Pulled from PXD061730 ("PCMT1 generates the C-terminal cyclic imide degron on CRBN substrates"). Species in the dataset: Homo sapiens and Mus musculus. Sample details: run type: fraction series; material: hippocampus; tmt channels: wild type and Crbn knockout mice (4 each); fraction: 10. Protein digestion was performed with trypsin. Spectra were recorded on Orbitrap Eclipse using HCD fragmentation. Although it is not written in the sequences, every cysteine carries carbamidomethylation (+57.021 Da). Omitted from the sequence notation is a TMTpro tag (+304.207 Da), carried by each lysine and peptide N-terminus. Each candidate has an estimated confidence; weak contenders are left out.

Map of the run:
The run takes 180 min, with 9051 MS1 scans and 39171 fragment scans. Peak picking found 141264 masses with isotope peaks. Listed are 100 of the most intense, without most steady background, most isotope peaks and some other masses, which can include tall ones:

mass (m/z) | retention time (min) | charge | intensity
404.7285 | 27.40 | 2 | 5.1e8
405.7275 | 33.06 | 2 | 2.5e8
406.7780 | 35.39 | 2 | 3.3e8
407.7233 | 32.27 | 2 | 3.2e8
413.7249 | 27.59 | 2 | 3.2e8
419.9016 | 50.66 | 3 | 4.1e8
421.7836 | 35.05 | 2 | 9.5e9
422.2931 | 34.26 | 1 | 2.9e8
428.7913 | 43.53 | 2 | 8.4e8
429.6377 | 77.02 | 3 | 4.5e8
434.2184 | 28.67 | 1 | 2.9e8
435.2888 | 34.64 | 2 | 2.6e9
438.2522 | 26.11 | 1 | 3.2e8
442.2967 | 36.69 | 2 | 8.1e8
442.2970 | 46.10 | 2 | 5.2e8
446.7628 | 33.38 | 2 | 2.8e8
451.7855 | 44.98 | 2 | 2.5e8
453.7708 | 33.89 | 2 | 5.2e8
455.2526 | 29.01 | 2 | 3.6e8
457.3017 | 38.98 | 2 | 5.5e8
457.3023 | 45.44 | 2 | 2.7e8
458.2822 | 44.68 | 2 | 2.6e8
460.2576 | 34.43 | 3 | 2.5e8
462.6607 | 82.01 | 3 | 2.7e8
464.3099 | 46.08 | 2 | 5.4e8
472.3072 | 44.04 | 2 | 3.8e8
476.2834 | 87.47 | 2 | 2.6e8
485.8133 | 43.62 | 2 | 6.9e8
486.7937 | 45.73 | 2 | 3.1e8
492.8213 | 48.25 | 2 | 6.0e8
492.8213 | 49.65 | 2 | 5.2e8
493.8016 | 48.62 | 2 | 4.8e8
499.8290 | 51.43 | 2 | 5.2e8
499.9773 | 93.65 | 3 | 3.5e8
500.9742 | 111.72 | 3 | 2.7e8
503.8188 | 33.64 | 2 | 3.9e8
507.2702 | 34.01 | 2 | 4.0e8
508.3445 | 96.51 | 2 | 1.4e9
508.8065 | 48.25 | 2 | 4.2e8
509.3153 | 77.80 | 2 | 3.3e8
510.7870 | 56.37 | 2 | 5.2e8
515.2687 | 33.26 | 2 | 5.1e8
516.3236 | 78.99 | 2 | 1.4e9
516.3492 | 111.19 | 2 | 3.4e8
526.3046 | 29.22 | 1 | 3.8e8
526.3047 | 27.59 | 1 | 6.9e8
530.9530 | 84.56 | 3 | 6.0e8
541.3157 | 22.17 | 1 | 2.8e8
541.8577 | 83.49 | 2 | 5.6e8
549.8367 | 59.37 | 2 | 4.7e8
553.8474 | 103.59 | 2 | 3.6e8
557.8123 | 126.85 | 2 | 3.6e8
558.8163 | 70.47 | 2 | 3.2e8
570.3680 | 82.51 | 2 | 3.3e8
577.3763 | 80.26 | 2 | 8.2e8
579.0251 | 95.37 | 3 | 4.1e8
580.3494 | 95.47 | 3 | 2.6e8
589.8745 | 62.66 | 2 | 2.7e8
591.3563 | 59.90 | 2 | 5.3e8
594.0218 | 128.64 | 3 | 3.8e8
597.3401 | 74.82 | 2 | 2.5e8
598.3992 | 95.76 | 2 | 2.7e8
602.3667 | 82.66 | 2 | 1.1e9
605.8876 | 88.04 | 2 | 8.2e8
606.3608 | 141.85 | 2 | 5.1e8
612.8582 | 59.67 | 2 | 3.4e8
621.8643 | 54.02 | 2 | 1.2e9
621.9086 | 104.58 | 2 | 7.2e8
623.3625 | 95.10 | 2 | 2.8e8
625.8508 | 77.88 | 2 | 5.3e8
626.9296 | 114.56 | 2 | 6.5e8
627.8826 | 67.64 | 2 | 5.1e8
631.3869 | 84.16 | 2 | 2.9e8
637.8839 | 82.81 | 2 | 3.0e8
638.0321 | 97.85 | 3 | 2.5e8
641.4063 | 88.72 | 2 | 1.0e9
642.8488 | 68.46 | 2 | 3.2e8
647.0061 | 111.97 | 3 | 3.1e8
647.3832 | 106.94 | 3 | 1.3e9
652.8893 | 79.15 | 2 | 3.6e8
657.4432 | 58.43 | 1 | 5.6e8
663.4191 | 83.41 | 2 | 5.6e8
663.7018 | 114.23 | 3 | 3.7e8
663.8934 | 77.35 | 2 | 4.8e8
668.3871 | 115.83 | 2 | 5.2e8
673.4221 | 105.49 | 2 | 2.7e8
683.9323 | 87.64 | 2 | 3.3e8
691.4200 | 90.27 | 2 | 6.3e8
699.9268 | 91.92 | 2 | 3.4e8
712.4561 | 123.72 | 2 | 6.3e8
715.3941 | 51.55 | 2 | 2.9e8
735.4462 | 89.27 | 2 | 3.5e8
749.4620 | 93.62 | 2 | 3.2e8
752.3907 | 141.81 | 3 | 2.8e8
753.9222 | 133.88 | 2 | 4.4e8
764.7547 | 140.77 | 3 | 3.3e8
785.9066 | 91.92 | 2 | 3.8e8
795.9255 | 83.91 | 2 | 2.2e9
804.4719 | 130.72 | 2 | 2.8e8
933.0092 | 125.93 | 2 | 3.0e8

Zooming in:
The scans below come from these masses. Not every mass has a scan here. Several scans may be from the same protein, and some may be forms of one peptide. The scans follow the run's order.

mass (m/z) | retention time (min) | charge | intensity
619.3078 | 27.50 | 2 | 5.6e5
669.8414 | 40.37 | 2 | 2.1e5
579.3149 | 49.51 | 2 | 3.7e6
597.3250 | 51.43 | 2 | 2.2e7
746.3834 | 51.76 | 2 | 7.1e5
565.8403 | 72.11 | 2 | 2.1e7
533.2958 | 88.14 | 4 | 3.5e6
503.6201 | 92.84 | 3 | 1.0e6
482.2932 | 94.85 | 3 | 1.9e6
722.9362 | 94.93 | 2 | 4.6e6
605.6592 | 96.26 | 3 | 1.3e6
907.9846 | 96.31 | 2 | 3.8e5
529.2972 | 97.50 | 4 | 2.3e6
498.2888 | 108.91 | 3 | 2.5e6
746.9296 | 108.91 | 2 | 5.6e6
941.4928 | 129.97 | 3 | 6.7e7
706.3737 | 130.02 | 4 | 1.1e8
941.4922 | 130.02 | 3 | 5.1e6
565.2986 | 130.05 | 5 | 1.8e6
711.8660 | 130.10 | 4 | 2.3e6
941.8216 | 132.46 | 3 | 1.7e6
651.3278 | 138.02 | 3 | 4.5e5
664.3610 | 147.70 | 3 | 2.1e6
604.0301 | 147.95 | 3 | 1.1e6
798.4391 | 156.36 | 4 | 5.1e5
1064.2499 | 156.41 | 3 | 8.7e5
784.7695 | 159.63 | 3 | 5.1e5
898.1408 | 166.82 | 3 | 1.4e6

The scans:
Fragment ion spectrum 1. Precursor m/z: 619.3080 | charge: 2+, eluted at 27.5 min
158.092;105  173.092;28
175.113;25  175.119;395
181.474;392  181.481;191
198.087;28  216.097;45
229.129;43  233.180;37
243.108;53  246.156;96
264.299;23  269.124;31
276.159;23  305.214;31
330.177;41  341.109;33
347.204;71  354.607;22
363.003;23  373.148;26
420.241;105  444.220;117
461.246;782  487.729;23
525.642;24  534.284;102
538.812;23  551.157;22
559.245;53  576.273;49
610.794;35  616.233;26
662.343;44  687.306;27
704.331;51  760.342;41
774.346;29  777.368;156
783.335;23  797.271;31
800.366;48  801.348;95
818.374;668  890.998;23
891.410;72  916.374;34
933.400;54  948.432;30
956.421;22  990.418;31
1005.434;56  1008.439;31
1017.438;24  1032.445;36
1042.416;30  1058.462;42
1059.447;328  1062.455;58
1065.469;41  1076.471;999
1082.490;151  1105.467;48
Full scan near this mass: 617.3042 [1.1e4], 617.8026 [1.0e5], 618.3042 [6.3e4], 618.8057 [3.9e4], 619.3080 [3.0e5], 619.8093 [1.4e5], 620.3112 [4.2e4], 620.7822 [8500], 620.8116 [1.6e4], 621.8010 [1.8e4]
Sequences that fit:
  DNQDNTAR, 0.99
Protein: Cadherin-20 (Cdh20, Q9Z0M3)
Marked peaks: y1-NH3 = 158.09; internal-TA = 173.09; y1 = 175.12; internal-NT-H2O = 198.09; internal-NT = 216.10; y2-NH3 = 229.13; internal-NQ = 243.11; y2 = 246.16; cleaved tag = 305.21; y3-NH3 = 330.18; y3 = 347.20; b1 = 420.24; y4-NH3 = 444.22; y4 = 461.25; b2 = 534.28; y5-NH3 = 559.25; y5 = 576.27; p-NH3++ = 610.79; b3 = 662.34; y6-NH3 = 687.31; y6 = 704.33; b4-NH3 = 760.34; b4 = 777.37; y7-H2O = 800.37; y7-NH3 = 801.35; y7 = 818.37; b5 = 891.41

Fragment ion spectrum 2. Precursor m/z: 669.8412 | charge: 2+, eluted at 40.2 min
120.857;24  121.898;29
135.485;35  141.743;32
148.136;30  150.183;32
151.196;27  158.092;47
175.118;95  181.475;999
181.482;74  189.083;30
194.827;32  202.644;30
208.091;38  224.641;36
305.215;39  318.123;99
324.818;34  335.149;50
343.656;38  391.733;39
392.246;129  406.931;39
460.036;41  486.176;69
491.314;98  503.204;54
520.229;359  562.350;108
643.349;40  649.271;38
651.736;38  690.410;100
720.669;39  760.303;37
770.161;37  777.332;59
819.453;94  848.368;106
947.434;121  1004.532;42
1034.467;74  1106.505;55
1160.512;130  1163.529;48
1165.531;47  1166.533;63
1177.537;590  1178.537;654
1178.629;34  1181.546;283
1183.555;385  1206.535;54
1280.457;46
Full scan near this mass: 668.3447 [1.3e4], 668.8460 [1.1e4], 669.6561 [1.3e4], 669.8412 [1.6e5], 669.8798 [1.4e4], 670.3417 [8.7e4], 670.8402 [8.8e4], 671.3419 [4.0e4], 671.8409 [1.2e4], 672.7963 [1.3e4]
Sequences that fit:
  SVAQEGQCR, 0.99
Protein: Ubiquitin carboxyl-terminal hydrolase isozyme L1 (Uchl1, Q9R0P9)
Marked peaks: y1-NH3 = 158.09; y1 = 175.12; cleaved tag = 305.22; y2-NH3 = 318.12; y2 = 335.15; b1 = 392.25; b2 = 491.31; y4-NH3 = 503.20; y4 = 520.23; b3 = 562.35; y5 = 649.27; b4 = 690.41; y6-NH3 = 760.30; y6 = 777.33; b5 = 819.45; y7 = 848.37; y8 = 947.43; b7 = 1004.53

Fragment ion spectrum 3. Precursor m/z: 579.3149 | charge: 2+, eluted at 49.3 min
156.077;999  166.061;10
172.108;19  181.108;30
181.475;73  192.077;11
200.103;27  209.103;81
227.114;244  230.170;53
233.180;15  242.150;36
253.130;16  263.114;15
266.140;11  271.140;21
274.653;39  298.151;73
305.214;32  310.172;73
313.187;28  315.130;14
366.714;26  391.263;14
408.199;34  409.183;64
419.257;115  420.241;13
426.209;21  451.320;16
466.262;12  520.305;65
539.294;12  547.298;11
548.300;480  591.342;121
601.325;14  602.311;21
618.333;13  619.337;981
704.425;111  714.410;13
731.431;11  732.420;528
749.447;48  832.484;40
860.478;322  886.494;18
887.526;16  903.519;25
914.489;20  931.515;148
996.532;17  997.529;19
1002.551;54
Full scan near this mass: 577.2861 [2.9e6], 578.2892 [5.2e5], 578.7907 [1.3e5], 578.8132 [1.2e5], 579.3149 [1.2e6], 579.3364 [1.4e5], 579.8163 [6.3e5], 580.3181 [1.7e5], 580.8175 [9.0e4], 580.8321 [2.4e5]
Sequences that fit:
  NEAIQAAH, 0.99
Protein: Ubiquitin carboxyl-terminal hydrolase isozyme L1 (Uchl1, Q9R0P9)
Marked peaks: y1 = 156.08; internal-QA-CO = 172.11; internal-QA = 200.10; y2-H2O = 209.10; y2 = 227.11; internal-IQ = 242.15; internal-QAA = 271.14; y3 = 298.15; cleaved tag = 305.21; internal-AIQ = 313.19; a1 = 391.26; y4-H2O = 408.20; y4-NH3 = 409.18; b1 = 419.26; y4 = 426.21; a2 = 520.31; y5 = 539.29; b2 = 548.30; a3 = 591.34; b3-H2O = 601.33; b3-NH3 = 602.31; b3 = 619.34; a4 = 704.43; b4-H2O = 714.41; b4 = 732.42; a5 = 832.48; b5 = 860.48; a6 = 903.52; b6-NH3 = 914.49; b6 = 931.52; b7 = 1002.55

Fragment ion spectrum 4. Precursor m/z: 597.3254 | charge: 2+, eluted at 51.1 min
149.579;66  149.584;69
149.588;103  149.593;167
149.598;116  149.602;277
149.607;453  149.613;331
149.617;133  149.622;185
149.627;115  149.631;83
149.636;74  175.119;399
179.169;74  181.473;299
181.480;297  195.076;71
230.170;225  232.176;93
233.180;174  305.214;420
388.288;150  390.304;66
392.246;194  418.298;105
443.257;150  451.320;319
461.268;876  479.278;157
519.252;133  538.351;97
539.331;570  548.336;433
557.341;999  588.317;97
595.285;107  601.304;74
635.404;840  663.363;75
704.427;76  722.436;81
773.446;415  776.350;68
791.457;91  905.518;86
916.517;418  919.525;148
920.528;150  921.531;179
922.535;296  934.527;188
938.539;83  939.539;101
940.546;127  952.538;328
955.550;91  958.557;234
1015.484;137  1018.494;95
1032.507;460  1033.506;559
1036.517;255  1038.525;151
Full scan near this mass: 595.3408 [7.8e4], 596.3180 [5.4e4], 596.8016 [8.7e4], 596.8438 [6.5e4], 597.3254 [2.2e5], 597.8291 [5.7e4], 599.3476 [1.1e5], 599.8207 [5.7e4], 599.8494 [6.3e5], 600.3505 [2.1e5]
Sequences that fit:
  LQETQDR, 0.90
Protein: Transcription initiation factor TFIID subunit 7 (Taf7, Q9R1C0)
Marked peaks: y1 = 175.12; cleaved tag = 305.21; a1 = 390.30; b1 = 418.30; y4 = 519.25; p-H2O++ = 588.32; y6 = 776.35

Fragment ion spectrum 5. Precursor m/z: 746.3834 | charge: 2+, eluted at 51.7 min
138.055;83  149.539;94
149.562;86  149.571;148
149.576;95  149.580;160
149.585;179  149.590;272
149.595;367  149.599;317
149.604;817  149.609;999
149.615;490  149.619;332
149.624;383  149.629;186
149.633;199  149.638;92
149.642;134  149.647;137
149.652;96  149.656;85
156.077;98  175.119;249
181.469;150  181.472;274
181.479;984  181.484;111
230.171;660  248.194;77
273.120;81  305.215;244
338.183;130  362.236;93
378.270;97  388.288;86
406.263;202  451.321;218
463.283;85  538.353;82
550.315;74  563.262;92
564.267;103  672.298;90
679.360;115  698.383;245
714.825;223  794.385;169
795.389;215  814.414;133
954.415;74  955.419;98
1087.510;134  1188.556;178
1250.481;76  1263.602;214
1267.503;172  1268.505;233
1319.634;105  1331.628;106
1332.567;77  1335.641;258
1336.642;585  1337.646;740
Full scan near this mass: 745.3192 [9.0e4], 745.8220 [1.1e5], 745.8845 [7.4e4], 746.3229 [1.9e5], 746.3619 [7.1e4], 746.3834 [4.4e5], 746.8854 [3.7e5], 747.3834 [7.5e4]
Sequences that fit:
  TGSEDCSK, 0.90
Protein: Neuropilin-2 (Nrp2, O35375)
Marked peaks: cleaved tag = 305.22; a1 = 378.27; b1 = 406.26; y1 = 451.32; b2 = 463.28; y2 = 538.35; b3 = 550.32; b4 = 679.36; y3 = 698.38; b5 = 794.39; b6 = 954.42

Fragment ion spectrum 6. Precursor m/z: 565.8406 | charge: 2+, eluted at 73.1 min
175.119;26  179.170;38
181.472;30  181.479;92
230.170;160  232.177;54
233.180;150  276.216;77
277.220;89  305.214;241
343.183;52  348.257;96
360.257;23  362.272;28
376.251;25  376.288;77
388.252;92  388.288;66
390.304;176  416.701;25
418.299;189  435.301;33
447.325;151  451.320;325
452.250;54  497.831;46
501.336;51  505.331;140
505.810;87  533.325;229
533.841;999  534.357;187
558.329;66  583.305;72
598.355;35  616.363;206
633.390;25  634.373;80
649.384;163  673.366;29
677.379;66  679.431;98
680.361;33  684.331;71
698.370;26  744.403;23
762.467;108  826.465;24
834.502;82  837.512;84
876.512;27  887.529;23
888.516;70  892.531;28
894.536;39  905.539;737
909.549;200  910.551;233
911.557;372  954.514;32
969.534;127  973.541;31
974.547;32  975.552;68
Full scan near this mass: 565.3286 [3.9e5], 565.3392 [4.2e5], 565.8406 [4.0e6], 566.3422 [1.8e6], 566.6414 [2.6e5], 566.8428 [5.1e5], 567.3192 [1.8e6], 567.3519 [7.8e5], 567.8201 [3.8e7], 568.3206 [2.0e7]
Sequences that fit: unknown

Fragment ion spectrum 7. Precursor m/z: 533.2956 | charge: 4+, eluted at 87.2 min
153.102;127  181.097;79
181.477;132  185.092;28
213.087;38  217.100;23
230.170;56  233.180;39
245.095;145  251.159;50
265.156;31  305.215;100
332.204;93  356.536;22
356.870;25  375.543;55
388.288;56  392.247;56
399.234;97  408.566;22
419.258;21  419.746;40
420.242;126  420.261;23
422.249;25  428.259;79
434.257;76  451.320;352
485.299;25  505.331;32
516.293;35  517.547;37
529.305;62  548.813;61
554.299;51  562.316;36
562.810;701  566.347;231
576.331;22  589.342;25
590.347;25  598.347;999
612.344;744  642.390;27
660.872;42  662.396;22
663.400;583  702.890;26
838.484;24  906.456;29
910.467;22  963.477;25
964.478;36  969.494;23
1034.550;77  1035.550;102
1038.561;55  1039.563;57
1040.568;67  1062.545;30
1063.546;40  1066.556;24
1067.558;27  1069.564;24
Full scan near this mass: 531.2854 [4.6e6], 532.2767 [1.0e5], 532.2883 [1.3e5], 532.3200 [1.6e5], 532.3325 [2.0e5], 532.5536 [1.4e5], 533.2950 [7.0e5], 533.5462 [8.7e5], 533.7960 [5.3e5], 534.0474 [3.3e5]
Sequences that fit:
  SHLGRPDGVPM[Oxidation]PDK, 0.98
Protein: Phosphoglycerate kinase 1 (Pgk1, P09411) (or a close relative)
Marked peaks: internal-PD-CO = 185.09; internal-PD = 213.09; internal-PM[Oxidation]-CO = 217.10; internal-PM[Oxidation] = 245.10; b2++ = 265.16; cleaved tag = 305.22; y3++ = 332.20; b7+++ = 356.54; b7+++ M+1 = 356.87; b8+++ = 375.54; b1 = 392.25; b9+++ = 408.57; b5-H2O++ = 419.26; b5-NH3++ = 419.75; b5++ = 428.26; y1 = 451.32; b2 = 529.31; b8-NH3++ = 554.30; b8++ = 562.81; y2 = 566.35; b9++ = 612.34; b3 = 642.39; b10++ = 660.87; y3 = 663.40; b5-NH3 = 838.48

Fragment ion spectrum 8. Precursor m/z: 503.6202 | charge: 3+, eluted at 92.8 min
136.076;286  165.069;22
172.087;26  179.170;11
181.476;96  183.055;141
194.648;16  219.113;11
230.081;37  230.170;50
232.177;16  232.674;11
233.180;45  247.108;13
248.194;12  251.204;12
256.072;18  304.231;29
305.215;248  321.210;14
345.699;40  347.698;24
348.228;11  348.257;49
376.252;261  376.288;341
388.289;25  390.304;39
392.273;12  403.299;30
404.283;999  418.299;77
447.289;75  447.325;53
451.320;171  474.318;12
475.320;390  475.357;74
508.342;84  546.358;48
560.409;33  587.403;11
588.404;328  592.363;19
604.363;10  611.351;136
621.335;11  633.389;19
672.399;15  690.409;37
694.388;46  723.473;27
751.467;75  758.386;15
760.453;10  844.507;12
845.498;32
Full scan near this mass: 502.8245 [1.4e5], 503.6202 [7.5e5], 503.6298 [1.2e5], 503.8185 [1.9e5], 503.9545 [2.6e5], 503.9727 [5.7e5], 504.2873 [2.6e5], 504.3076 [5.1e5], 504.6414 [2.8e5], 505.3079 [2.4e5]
Sequences that fit:
  AVLYM[Oxidation]CK, 0.99
Protein: Prostaglandin-H2 D-isomerase (Ptgds, O09114)
Marked peaks: Y immonium = 136.08; cleaved tag = 305.22; a1 = 348.26; b1 = 376.25; a2 = 447.33; y1 = 451.32; b2 = 475.32; a3 = 560.41; b3 = 588.40; y2 = 611.35; y3-CH4SO = 694.39; a4 = 723.47; b4 = 751.47; y3 = 758.39

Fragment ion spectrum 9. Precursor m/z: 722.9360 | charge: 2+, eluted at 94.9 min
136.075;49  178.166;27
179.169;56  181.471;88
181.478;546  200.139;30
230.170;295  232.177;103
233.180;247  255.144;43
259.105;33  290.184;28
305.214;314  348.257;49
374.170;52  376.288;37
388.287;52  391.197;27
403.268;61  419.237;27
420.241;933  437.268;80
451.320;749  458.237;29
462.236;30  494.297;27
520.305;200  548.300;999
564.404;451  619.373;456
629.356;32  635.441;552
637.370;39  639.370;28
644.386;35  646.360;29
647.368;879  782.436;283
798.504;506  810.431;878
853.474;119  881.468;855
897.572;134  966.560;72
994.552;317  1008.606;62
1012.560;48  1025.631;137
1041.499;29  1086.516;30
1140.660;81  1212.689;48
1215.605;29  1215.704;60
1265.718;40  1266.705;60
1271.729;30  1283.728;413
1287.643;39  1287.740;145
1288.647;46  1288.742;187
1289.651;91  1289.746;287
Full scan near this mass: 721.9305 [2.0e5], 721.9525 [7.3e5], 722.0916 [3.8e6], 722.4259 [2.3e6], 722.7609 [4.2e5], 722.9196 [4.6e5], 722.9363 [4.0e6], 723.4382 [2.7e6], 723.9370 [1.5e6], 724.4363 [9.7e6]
Sequences that fit:
  DQVYALK, 0.99
Protein: Exportin-7 (Xpo7, Q9EPK7)
Marked peaks: Y immonium = 136.08; cleaved tag = 305.21; internal-QVY = 391.20; b1 = 420.24; y1 = 451.32; internal-QVYA = 462.24; a2 = 520.31; b2 = 548.30; y2 = 564.40; a3 = 619.37; b3-H2O = 629.36; y3 = 635.44; b3 = 647.37; a4 = 782.44; y4 = 798.50; b4 = 810.43; a5 = 853.47; b5 = 881.47; y5 = 897.57; a6 = 966.56; b6 = 994.55; y6-NH3 = 1008.61; y6 = 1025.63

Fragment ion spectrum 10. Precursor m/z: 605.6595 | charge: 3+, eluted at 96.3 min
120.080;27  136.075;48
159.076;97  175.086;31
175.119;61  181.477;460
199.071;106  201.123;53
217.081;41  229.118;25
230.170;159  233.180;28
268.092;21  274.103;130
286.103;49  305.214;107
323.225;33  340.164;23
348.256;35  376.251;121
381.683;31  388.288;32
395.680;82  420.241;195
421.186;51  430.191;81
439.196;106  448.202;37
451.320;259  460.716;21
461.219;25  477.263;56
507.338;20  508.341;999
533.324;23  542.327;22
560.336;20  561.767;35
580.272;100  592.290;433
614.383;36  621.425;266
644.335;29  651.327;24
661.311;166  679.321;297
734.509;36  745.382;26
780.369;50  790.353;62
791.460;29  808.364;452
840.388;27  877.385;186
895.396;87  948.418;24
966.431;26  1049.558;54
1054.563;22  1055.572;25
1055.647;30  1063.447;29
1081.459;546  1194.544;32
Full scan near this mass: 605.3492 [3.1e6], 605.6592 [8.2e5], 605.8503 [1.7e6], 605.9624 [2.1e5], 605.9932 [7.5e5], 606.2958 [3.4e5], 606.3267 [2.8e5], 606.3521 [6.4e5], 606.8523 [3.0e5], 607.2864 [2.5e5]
Sequences that fit:
  DGDSESADLLGK, 0.99
Protein: Neuropilin-2 (Nrp2, O35375)
Marked peaks: internal-SA = 159.08; internal-SE-H2O = 199.07; internal-DL-CO = 201.12; internal-SE = 217.08; internal-DL = 229.12; internal-SAD = 274.10; cleaved tag = 305.21; b1 = 420.24; y1 = 451.32; b2 = 477.26; y2 = 508.34; b3 = 592.29; y3 = 621.43; a4 = 651.33; b4-H2O = 661.31; b4 = 679.32; y4 = 734.51; a5 = 780.37; b5-H2O = 790.35; b5 = 808.36; b6-H2O = 877.39; b6 = 895.40; b7-H2O = 948.42; b7 = 966.43; b8-H2O = 1063.45; b8 = 1081.46; b9 = 1194.54

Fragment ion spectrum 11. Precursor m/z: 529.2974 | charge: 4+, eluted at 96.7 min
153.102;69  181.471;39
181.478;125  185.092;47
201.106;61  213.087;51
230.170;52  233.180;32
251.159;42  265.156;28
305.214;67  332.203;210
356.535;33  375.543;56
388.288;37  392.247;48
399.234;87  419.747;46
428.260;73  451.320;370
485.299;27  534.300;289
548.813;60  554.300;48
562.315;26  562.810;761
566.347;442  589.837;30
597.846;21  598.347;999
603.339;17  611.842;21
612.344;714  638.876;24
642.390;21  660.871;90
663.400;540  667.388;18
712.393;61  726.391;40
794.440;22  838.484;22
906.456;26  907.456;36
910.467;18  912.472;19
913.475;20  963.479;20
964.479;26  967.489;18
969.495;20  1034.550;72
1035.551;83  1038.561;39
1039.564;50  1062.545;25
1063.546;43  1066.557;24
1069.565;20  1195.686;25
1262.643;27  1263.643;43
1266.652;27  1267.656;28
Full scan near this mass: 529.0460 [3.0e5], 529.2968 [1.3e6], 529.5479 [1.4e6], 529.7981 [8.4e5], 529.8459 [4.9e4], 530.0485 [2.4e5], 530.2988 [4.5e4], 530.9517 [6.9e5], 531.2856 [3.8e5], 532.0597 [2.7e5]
Relative to scan 7, the neutral mass is about 15.99 Da lighter. Shared peaks include scan 7's b8++, b8+++, b9++, b10++, y1, y2, y3 and y3++.
Sequences that fit:
  SHLGRPDGVPMPDK, 0.99
Protein: Phosphoglycerate kinase 1 (Pgk1, P09411) (or a close relative)
Marked peaks: internal-PD-CO = 185.09; internal-PD = 213.09; b2++ = 265.16; cleaved tag = 305.21; y3++ = 332.20; b7+++ = 356.54; b8+++ = 375.54; b1 = 392.25; b5-NH3++ = 419.75; b5++ = 428.26; y1 = 451.32; b7++ = 534.30; b8-NH3++ = 554.30; b8++ = 562.81; y2 = 566.35; b9-H2O++ = 603.34; b9++ = 612.34; b3 = 642.39; b10++ = 660.87; y3 = 663.40; b11++ = 726.39; y4 = 794.44; b5-NH3 = 838.48

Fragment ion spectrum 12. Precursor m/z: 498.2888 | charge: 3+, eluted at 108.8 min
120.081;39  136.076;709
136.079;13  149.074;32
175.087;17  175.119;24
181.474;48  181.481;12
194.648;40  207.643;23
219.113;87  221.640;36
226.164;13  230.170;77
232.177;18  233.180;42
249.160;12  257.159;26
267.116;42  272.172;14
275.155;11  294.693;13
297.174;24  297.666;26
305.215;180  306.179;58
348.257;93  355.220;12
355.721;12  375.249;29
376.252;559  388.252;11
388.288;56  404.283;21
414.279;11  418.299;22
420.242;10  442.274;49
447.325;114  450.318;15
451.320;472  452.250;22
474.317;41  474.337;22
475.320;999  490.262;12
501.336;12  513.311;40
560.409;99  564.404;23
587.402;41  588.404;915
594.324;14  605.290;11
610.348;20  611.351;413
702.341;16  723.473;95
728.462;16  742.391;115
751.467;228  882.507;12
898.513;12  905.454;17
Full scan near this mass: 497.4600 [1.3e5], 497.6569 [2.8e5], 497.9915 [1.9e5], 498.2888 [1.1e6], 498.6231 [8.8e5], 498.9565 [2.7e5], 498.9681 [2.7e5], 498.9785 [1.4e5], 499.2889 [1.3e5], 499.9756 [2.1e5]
Compared with scan 8, the neutral mass is about 15.99 Da lighter. Shared peaks include scan 8's b1, b2, b3, b4, y1 and y2. Shifted by that mass: scan 8's y3 to 742.39.
Sequences that fit:
  AVLYMCK, 0.99
Protein: Prostaglandin-H2 D-isomerase (Ptgds, O09114)
Marked peaks: Y immonium = 136.08; y1++ = 226.16; y2-NH3++ = 297.67; cleaved tag = 305.22; y2++ = 306.18; a1 = 348.26; b1 = 376.25; a2 = 447.33; y1 = 451.32; b2 = 475.32; a3 = 560.41; b3 = 588.40; y2-NH3 = 594.32; y2 = 611.35; a4 = 723.47; y3 = 742.39; b4 = 751.47; b5 = 882.51; y4 = 905.45

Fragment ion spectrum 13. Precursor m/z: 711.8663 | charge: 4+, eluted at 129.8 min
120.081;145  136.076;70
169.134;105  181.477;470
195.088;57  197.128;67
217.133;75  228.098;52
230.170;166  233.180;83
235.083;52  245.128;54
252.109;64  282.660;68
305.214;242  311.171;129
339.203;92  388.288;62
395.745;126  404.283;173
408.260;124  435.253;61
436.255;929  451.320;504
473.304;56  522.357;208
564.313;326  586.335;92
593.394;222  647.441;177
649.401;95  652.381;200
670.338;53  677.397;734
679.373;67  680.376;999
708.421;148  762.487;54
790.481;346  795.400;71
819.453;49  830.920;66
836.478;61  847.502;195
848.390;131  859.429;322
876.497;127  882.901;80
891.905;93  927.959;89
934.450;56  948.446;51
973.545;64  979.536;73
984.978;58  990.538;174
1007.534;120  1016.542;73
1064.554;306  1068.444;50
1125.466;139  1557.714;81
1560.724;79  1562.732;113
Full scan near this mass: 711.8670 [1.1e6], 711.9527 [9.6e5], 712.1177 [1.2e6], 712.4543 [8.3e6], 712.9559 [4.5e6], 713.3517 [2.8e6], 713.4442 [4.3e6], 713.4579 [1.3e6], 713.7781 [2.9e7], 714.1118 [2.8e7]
Sequences that fit:
  MPFPVNHGASSEDSLLQDAAK with a sodium ion in place of a proton (+21.982 Da) (unlocalised), 0.90
Protein: Ubiquitin carboxyl-terminal hydrolase isozyme L1 (Uchl1, Q9R0P9)
Marked peaks: F immonium = 120.08; internal-PV-CO = 169.13; internal-HG = 195.09; internal-PV = 197.13; internal-PF-CO = 217.13; internal-PF = 245.13; internal-NH = 252.11; cleaved tag = 305.21; internal-PVN = 311.17; a1 = 408.26; b1 = 436.26; y1 = 451.32; y2 = 522.36; y3 = 593.39; a3 = 652.38; b3 = 680.38; y4 = 708.42; y12++ = 795.40; y5-NH3 = 819.45; y13++ = 830.92; y5 = 836.48; b13++ = 848.39; y14++ = 859.43; b5 = 876.50; b14-H2O++ = 882.90; b14++ = 891.91; y15++ = 927.96; b15++ = 948.45; y16++ = 984.98; b6 = 990.54; b12-H2O = 1562.73

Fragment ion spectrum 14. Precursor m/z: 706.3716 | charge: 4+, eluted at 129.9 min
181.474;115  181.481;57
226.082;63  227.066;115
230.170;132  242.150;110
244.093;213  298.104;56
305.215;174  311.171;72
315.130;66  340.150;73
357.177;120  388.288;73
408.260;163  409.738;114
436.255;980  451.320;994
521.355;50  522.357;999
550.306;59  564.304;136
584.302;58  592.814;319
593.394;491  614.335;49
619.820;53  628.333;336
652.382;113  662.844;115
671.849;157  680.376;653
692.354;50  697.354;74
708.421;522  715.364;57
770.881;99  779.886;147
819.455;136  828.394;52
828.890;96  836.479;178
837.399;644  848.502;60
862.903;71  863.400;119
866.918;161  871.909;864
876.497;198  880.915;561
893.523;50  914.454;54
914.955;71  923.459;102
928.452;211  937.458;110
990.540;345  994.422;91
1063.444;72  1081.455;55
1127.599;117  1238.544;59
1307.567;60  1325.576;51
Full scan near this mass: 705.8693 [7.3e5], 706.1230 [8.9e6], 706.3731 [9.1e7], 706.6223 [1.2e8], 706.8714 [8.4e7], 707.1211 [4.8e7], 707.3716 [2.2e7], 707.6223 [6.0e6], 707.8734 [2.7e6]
Against scan 13, this peptide measures about 21.98 Da lighter. Shared peaks include that scan's b3, b5, b6, y1, y2, y3, y4 and y5. Moved by the same mass, divided by the ion's charge: that scan's b13++ to 837.40, b14++ to 880.92, b15++ to 937.46.
Sequences that fit:
  MPFPVNHGASSEDSLLQDAAK, 0.99
Protein: Ubiquitin carboxyl-terminal hydrolase isozyme L1 (Uchl1, Q9R0P9)
Marked peaks: internal-LQ = 242.15; internal-QD = 244.09; cleaved tag = 305.22; internal-PVN = 311.17; internal-QDA = 315.13; internal-LQD = 357.18; a1 = 408.26; y5-H2O++ = 409.74; b1 = 436.26; y1 = 451.32; y2 = 522.36; b7++ = 564.30; b8-NH3++ = 584.30; b8++ = 592.81; y3 = 593.39; b9-NH3++ = 619.82; b9++ = 628.33; a3 = 652.38; b10-H2O++ = 662.84; b10++ = 671.85; b3 = 680.38; internal-PFPVNH = 692.35; y4 = 708.42; b11++ = 715.36; b12-H2O++ = 770.88; b12++ = 779.89; y5-NH3 = 819.46; b13-H2O++ = 828.39; b13-NH3++ = 828.89; y5 = 836.48; b13++ = 837.40; a5 = 848.50; b14-H2O++ = 871.91; b5 = 876.50; b14++ = 880.92; b15-H2O++ = 928.45; b15++ = 937.46; b6 = 990.54; b7 = 1127.60

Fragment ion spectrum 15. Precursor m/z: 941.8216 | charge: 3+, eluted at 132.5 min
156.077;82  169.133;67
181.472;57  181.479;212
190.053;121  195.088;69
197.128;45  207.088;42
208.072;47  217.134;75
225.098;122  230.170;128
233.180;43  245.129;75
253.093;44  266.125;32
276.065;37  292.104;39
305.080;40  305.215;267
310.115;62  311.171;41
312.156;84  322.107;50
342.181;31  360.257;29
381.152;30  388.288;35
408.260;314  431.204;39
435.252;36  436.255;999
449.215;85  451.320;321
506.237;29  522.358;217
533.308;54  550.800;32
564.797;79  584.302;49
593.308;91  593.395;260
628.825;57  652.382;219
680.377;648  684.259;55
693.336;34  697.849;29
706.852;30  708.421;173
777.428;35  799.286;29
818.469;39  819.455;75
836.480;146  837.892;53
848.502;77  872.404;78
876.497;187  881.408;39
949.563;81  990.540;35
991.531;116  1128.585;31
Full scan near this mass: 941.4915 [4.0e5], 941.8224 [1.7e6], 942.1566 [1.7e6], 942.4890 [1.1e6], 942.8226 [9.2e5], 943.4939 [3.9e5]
Relative to scan 14, this peptide measures about 0.99 Da heavier. Shared peaks include scan 14's b1, b3, b5, y1, y2, y3, y4 and y5. Moved by the same mass, divided by the ion's charge: scan 14's b6 to 991.53, b7 to 1128.59, b7++ to 564.80, b8++ to 593.31, b9++ to 628.83.
Sequences that fit:
  MPFPVN[Deamidated]HGASSEDSLLQDAAK, 0.95
Protein: Ubiquitin carboxyl-terminal hydrolase isozyme L1 (Uchl1, Q9R0P9)
Marked peaks: internal-PV-CO = 169.13; internal-HG = 195.09; internal-PV = 197.13; internal-PF-CO = 217.13; internal-N[Deamidated]H-CO = 225.10; internal-PF = 245.13; internal-N[Deamidated]H = 253.09; internal-HGA = 266.13; cleaved tag = 305.22; internal-N[Deamidated]HG = 310.12; internal-PVN[Deamidated] = 312.16; internal-PFP = 342.18; internal-N[Deamidated]HGA = 381.15; a1 = 408.26; b1 = 436.26; internal-PVN[Deamidated]H = 449.22; y1 = 451.32; internal-PVN[Deamidated]HG = 506.24; y2 = 522.36; b2 = 533.31; b7++ = 564.80; b8-H2O++ = 584.30; b8++ = 593.31; y3 = 593.40; b9++ = 628.83; a3 = 652.38; b3 = 680.38; internal-PFPVN[Deamidated]H = 693.34; b11-H2O++ = 706.85; y4 = 708.42; b4 = 777.43; y5-H2O = 818.47; y5-NH3 = 819.46; y5 = 836.48; b13++ = 837.89; a5 = 848.50; b14-H2O++ = 872.40; b5 = 876.50; b14++ = 881.41; y6 = 949.56; b6 = 991.53; b7 = 1128.59

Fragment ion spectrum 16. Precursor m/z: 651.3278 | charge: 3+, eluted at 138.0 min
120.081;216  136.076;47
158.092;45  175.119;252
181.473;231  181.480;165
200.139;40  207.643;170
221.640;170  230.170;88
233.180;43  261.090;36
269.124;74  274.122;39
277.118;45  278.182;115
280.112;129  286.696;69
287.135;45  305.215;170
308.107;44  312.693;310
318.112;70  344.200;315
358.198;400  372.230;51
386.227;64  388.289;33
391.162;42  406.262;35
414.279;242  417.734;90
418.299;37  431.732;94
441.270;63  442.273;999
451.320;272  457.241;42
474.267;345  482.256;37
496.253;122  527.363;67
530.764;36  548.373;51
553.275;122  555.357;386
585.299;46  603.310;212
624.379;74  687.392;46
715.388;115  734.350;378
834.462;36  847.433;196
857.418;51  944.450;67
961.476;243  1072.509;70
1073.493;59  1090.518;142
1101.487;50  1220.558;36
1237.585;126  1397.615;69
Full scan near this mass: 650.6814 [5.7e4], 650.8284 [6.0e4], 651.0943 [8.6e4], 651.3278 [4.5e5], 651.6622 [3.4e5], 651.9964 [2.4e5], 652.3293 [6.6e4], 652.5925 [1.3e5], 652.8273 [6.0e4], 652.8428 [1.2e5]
Sequences that fit:
  HLCFENLMEGIER, 0.99
Protein: Exportin-7 (Xpo7, Q9EPK7)
Marked peaks: F immonium = 120.08; y1-NH3 = 158.09; y1 = 175.12; b1++ = 221.64; internal-ME = 261.09; internal-LC = 274.12; internal-FE = 277.12; b2++ = 278.18; internal-CF-CO = 280.11; y2-NH3 = 287.14; cleaved tag = 305.22; internal-CF = 308.11; internal-MEG = 318.11; b3++ = 358.20; internal-FEN = 391.16; a1 = 414.28; b4++ = 431.73; b1 = 442.27; y4-NH3 = 457.24; y4 = 474.27; b5++ = 496.25; a2 = 527.36; b6++ = 553.28; b2 = 555.36; y5-H2O = 585.30; y5 = 603.31; a3 = 687.39; b3 = 715.39; y6 = 734.35; y7 = 847.43; y8-NH3 = 944.45; y8 = 961.48; y9-H2O = 1072.51; y9-NH3 = 1073.49; y9 = 1090.52; y10-NH3 = 1220.56; y10 = 1237.59; y11 = 1397.62

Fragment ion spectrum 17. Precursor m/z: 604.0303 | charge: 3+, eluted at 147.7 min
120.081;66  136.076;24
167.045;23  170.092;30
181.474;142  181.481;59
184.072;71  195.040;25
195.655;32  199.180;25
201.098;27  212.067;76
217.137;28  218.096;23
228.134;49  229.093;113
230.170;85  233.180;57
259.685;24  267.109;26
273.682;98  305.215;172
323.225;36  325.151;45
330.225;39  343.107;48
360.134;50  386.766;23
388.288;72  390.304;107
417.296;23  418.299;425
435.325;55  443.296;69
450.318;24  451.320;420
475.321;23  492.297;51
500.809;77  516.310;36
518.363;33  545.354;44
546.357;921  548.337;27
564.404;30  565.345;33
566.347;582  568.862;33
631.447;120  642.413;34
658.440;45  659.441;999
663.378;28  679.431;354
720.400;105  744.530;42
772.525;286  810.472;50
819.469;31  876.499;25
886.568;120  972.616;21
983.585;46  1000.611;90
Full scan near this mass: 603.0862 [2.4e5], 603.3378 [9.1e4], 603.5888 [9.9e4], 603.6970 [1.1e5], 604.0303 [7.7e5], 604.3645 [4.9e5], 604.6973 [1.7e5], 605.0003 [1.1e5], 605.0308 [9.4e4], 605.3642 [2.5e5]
Sequences that fit:
  IQLINNMLDK, 0.99
Protein: Phosphoglycerate kinase 1 (Pgk1, P09411)
Marked peaks: internal-NN-CO = 201.10; internal-IN = 228.13; internal-NN = 229.09; cleaved tag = 305.22; internal-NNM = 360.13; a1 = 390.30; b1 = 418.30; y1 = 451.32; a2 = 518.36; b2 = 546.36; y2-H2O = 548.34; y2 = 566.35; a3 = 631.45; b3-NH3 = 642.41; b3 = 659.44; y3 = 679.43; a4 = 744.53; b4 = 772.53; y4 = 810.47; b5 = 886.57; a6 = 972.62; b6-NH3 = 983.59; b6 = 1000.61

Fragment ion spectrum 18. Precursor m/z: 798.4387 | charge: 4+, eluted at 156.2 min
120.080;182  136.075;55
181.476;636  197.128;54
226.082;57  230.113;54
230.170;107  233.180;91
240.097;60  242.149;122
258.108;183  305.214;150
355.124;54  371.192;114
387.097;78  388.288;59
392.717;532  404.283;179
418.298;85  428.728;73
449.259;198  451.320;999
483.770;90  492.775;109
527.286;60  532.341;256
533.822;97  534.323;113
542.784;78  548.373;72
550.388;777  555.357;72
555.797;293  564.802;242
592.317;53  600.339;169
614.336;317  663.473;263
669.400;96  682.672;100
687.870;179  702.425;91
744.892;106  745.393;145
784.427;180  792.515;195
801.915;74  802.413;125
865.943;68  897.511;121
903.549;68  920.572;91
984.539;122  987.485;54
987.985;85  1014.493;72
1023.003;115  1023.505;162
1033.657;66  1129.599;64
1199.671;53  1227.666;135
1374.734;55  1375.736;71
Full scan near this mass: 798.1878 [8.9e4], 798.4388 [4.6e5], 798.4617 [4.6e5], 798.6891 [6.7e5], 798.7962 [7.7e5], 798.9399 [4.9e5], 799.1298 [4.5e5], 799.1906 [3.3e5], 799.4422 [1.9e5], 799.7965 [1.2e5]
Sequences that fit:
  VQHDLSSGVFNNQENAIIQEIVK, 0.99
Protein: Potassium/sodium hyperpolarization-activated cyclic nucleotide-gated channel 2 (Hcn2, O88703)
Marked peaks: F immonium = 120.08; internal-QE-CO = 230.11; internal-QE-H2O = 240.10; internal-IQ = 242.15; internal-QE = 258.11; cleaved tag = 305.21; internal-IQE = 371.19; b4++ = 392.72; b1 = 404.28; b5++ = 449.26; y1 = 451.32; b6-H2O++ = 483.77; b6++ = 492.78; b7-H2O++ = 527.29; b2 = 532.34; y2 = 550.39; b8-H2O++ = 555.80; b8++ = 564.80; b9++ = 614.34; y3 = 663.47; b3 = 669.40; b10++ = 687.87; b11++ = 744.89; b11++ M+1 = 745.39; b4 = 784.43; y4 = 792.52; b12++ = 801.92; b12++ M+1 = 802.41; b13++ = 865.94; b5 = 897.51; y5-NH3 = 903.55; y5 = 920.57; b6 = 984.54; b15++ = 987.49; b15++ M+1 = 987.99; b16-NH3++ = 1014.49; b16++ = 1023.00; b16++ M+1 = 1023.51; y6 = 1033.66; a9 = 1199.67; b9 = 1227.67; b10 = 1374.73; b10 M+1 = 1375.74

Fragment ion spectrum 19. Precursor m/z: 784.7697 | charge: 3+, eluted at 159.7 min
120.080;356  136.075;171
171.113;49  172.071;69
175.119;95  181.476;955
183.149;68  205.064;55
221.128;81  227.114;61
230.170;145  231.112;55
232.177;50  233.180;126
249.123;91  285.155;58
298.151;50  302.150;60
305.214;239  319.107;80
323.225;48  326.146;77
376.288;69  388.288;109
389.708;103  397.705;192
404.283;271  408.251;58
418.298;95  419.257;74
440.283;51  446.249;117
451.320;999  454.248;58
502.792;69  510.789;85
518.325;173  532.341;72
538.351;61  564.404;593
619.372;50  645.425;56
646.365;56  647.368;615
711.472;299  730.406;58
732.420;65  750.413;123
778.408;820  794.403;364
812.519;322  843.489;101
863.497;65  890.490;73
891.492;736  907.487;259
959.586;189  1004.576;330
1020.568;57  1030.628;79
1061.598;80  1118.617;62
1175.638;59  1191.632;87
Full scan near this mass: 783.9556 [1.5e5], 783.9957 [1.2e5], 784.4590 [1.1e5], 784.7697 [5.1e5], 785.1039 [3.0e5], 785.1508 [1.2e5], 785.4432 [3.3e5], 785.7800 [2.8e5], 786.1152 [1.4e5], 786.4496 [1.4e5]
Sequences that fit:
  VNEMIIGGGM[Oxidation]AFTFLK, 0.99
Protein: Phosphoglycerate kinase 1 (Pgk1, P09411)
Marked peaks: F immonium = 120.08; internal-IG = 171.11; internal-GGG = 172.07; internal-GM[Oxidation] = 205.06; internal-FT-CO = 221.13; internal-FT-H2O = 231.11; internal-FT = 249.12; internal-IGGG = 285.16; cleaved tag = 305.21; internal-GGGM[Oxidation] = 319.11; a1 = 376.29; b1 = 404.28; y1 = 451.32; b2 = 518.33; y2 = 564.40; a3 = 619.37; b3 = 647.37; y3 = 711.47; a4 = 750.41; b4 = 778.41; y4 = 812.52; a5 = 863.50; b5 = 891.49; y5 = 959.59; b6 = 1004.58; y6 = 1030.63; b7 = 1061.60; b8 = 1118.62; b9 = 1175.64

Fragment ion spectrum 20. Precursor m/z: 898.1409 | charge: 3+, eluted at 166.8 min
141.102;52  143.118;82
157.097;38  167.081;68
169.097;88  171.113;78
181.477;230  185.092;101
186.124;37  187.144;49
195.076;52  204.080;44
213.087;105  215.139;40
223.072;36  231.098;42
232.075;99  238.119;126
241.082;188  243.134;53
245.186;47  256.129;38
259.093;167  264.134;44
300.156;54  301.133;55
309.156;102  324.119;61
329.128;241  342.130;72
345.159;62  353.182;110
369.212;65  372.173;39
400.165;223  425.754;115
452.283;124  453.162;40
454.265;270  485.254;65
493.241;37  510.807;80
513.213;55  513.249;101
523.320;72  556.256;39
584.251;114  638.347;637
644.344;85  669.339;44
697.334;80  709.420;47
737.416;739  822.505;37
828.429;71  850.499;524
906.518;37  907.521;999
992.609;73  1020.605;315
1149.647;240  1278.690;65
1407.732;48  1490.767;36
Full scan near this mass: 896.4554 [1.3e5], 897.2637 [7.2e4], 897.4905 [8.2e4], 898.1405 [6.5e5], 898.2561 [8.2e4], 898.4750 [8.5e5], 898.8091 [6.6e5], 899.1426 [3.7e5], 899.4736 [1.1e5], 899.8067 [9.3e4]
Sequences that fit:
  FADVLGLEEETLGSVPSPACALL, 0.99
Protein: Ubiquitin carboxyl-terminal hydrolase isozyme L1 (Uchl1, Q9R0P9)
Marked peaks: internal-PA-CO = 141.10; internal-LG-CO = 143.12; internal-PS-CO = 157.10; internal-PS-H2O = 167.08; internal-PA = 169.10; internal-LG = 171.11; internal-PS = 185.09; internal-TL-CO = 187.14; internal-AC-CO = 204.08; internal-ET-H2O = 213.09; internal-TL = 215.14; internal-ET = 231.10; internal-AC = 232.08; internal-SPA-H2O = 238.12; internal-EE-H2O = 241.08; internal-LE = 243.13; y2 = 245.19; internal-SPA = 256.13; internal-EE = 259.09; internal-GLE = 300.16; internal-PAC = 329.13; internal-CAL = 345.16; internal-PSPA = 353.18; internal-PACA = 400.17; b1 = 452.28; internal-PSPAC = 513.21; internal-PACAL = 513.25; b2 = 523.32; internal-PSPACA = 584.25; b3 = 638.35; y6 = 644.34; a4 = 709.42; b4 = 737.42; a5 = 822.51; y8 = 828.43; b5 = 850.50; b6 = 907.52; a7 = 992.61; b7 = 1020.61; b8 = 1149.65; b9 = 1278.69; b10 = 1407.73; b11-H2O = 1490.77

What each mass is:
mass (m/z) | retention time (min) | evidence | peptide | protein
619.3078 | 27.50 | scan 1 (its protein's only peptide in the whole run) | DNQDNTAR | Cdh20 (rests on one peptide)
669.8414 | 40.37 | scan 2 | SVAQEGQCR | Uchl1
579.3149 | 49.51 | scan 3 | NEAIQAAH | Uchl1
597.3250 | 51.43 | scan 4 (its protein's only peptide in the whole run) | LQETQDR | Taf7 (rests on one peptide)
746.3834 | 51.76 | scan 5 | TGSEDCSK | Nrp2
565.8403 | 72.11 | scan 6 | unassigned | -
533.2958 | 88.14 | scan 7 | SHLGRPDGVPM[Oxidation]PDK | Pgk1 (or a close relative)
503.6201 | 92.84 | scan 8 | AVLYM[Oxidation]CK | Ptgds
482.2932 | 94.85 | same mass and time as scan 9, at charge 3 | DQVYALK | Xpo7
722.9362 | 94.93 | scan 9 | DQVYALK | Xpo7
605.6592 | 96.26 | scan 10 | DGDSESADLLGK | Nrp2
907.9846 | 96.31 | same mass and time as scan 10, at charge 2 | DGDSESADLLGK | Nrp2
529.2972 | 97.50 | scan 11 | SHLGRPDGVPMPDK | Pgk1 (or a close relative)
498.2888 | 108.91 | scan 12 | AVLYMCK | Ptgds
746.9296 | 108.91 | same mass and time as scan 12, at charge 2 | AVLYMCK | Ptgds
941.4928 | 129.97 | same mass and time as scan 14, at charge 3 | MPFPVNHGASSEDSLLQDAAK | Uchl1
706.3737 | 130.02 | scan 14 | MPFPVNHGASSEDSLLQDAAK | Uchl1
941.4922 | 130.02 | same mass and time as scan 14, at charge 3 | MPFPVNHGASSEDSLLQDAAK | Uchl1
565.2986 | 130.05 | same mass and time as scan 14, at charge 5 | MPFPVNHGASSEDSLLQDAAK | Uchl1
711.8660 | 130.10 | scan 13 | MPFPVNHGASSEDSLLQDAAK and a sodium ion in place of a proton (+21.982 Da), position not fixed by the fragments | Uchl1
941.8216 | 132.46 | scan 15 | MPFPVN[Deamidated]HGASSEDSLLQDAAK | Uchl1
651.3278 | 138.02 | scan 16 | HLCFENLMEGIER | Xpo7
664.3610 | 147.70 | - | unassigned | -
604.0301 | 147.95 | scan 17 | IQLINNMLDK | Pgk1
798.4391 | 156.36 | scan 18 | VQHDLSSGVFNNQENAIIQEIVK | Hcn2
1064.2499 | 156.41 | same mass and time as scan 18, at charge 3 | VQHDLSSGVFNNQENAIIQEIVK | Hcn2
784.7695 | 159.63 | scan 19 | VNEMIIGGGM[Oxidation]AFTFLK | Pgk1
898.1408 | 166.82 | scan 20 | FADVLGLEEETLGSVPSPACALL | Uchl1

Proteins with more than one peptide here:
- Scans 2, 3, 13, 14, 15 and 20: 4 peptides of Ubiquitin carboxyl-terminal hydrolase isozyme L1 (Uchl1, Q9R0P9). These scans cover residues 28-50, 136-143, 145-153 and 179-199 of its 223 residues.
- Scans 5 and 10: 2 peptides of Neuropilin-2 (Nrp2, O35375). These scans cover residues 92-103 and 144-151 of its 931 residues.
- Scans 7, 11, 17 and 19: 3 peptides of Phosphoglycerate kinase 1 (Pgk1, P09411). These scans cover residues 62-75 and 221-246 of its 417 residues. 1 of the peptides could also come from a close relative.
- Scans 9 and 16: 2 peptides of Exportin-7 (Xpo7, Q9EPK7). These scans cover residues 822-828 and 1036-1048 of its 1087 residues.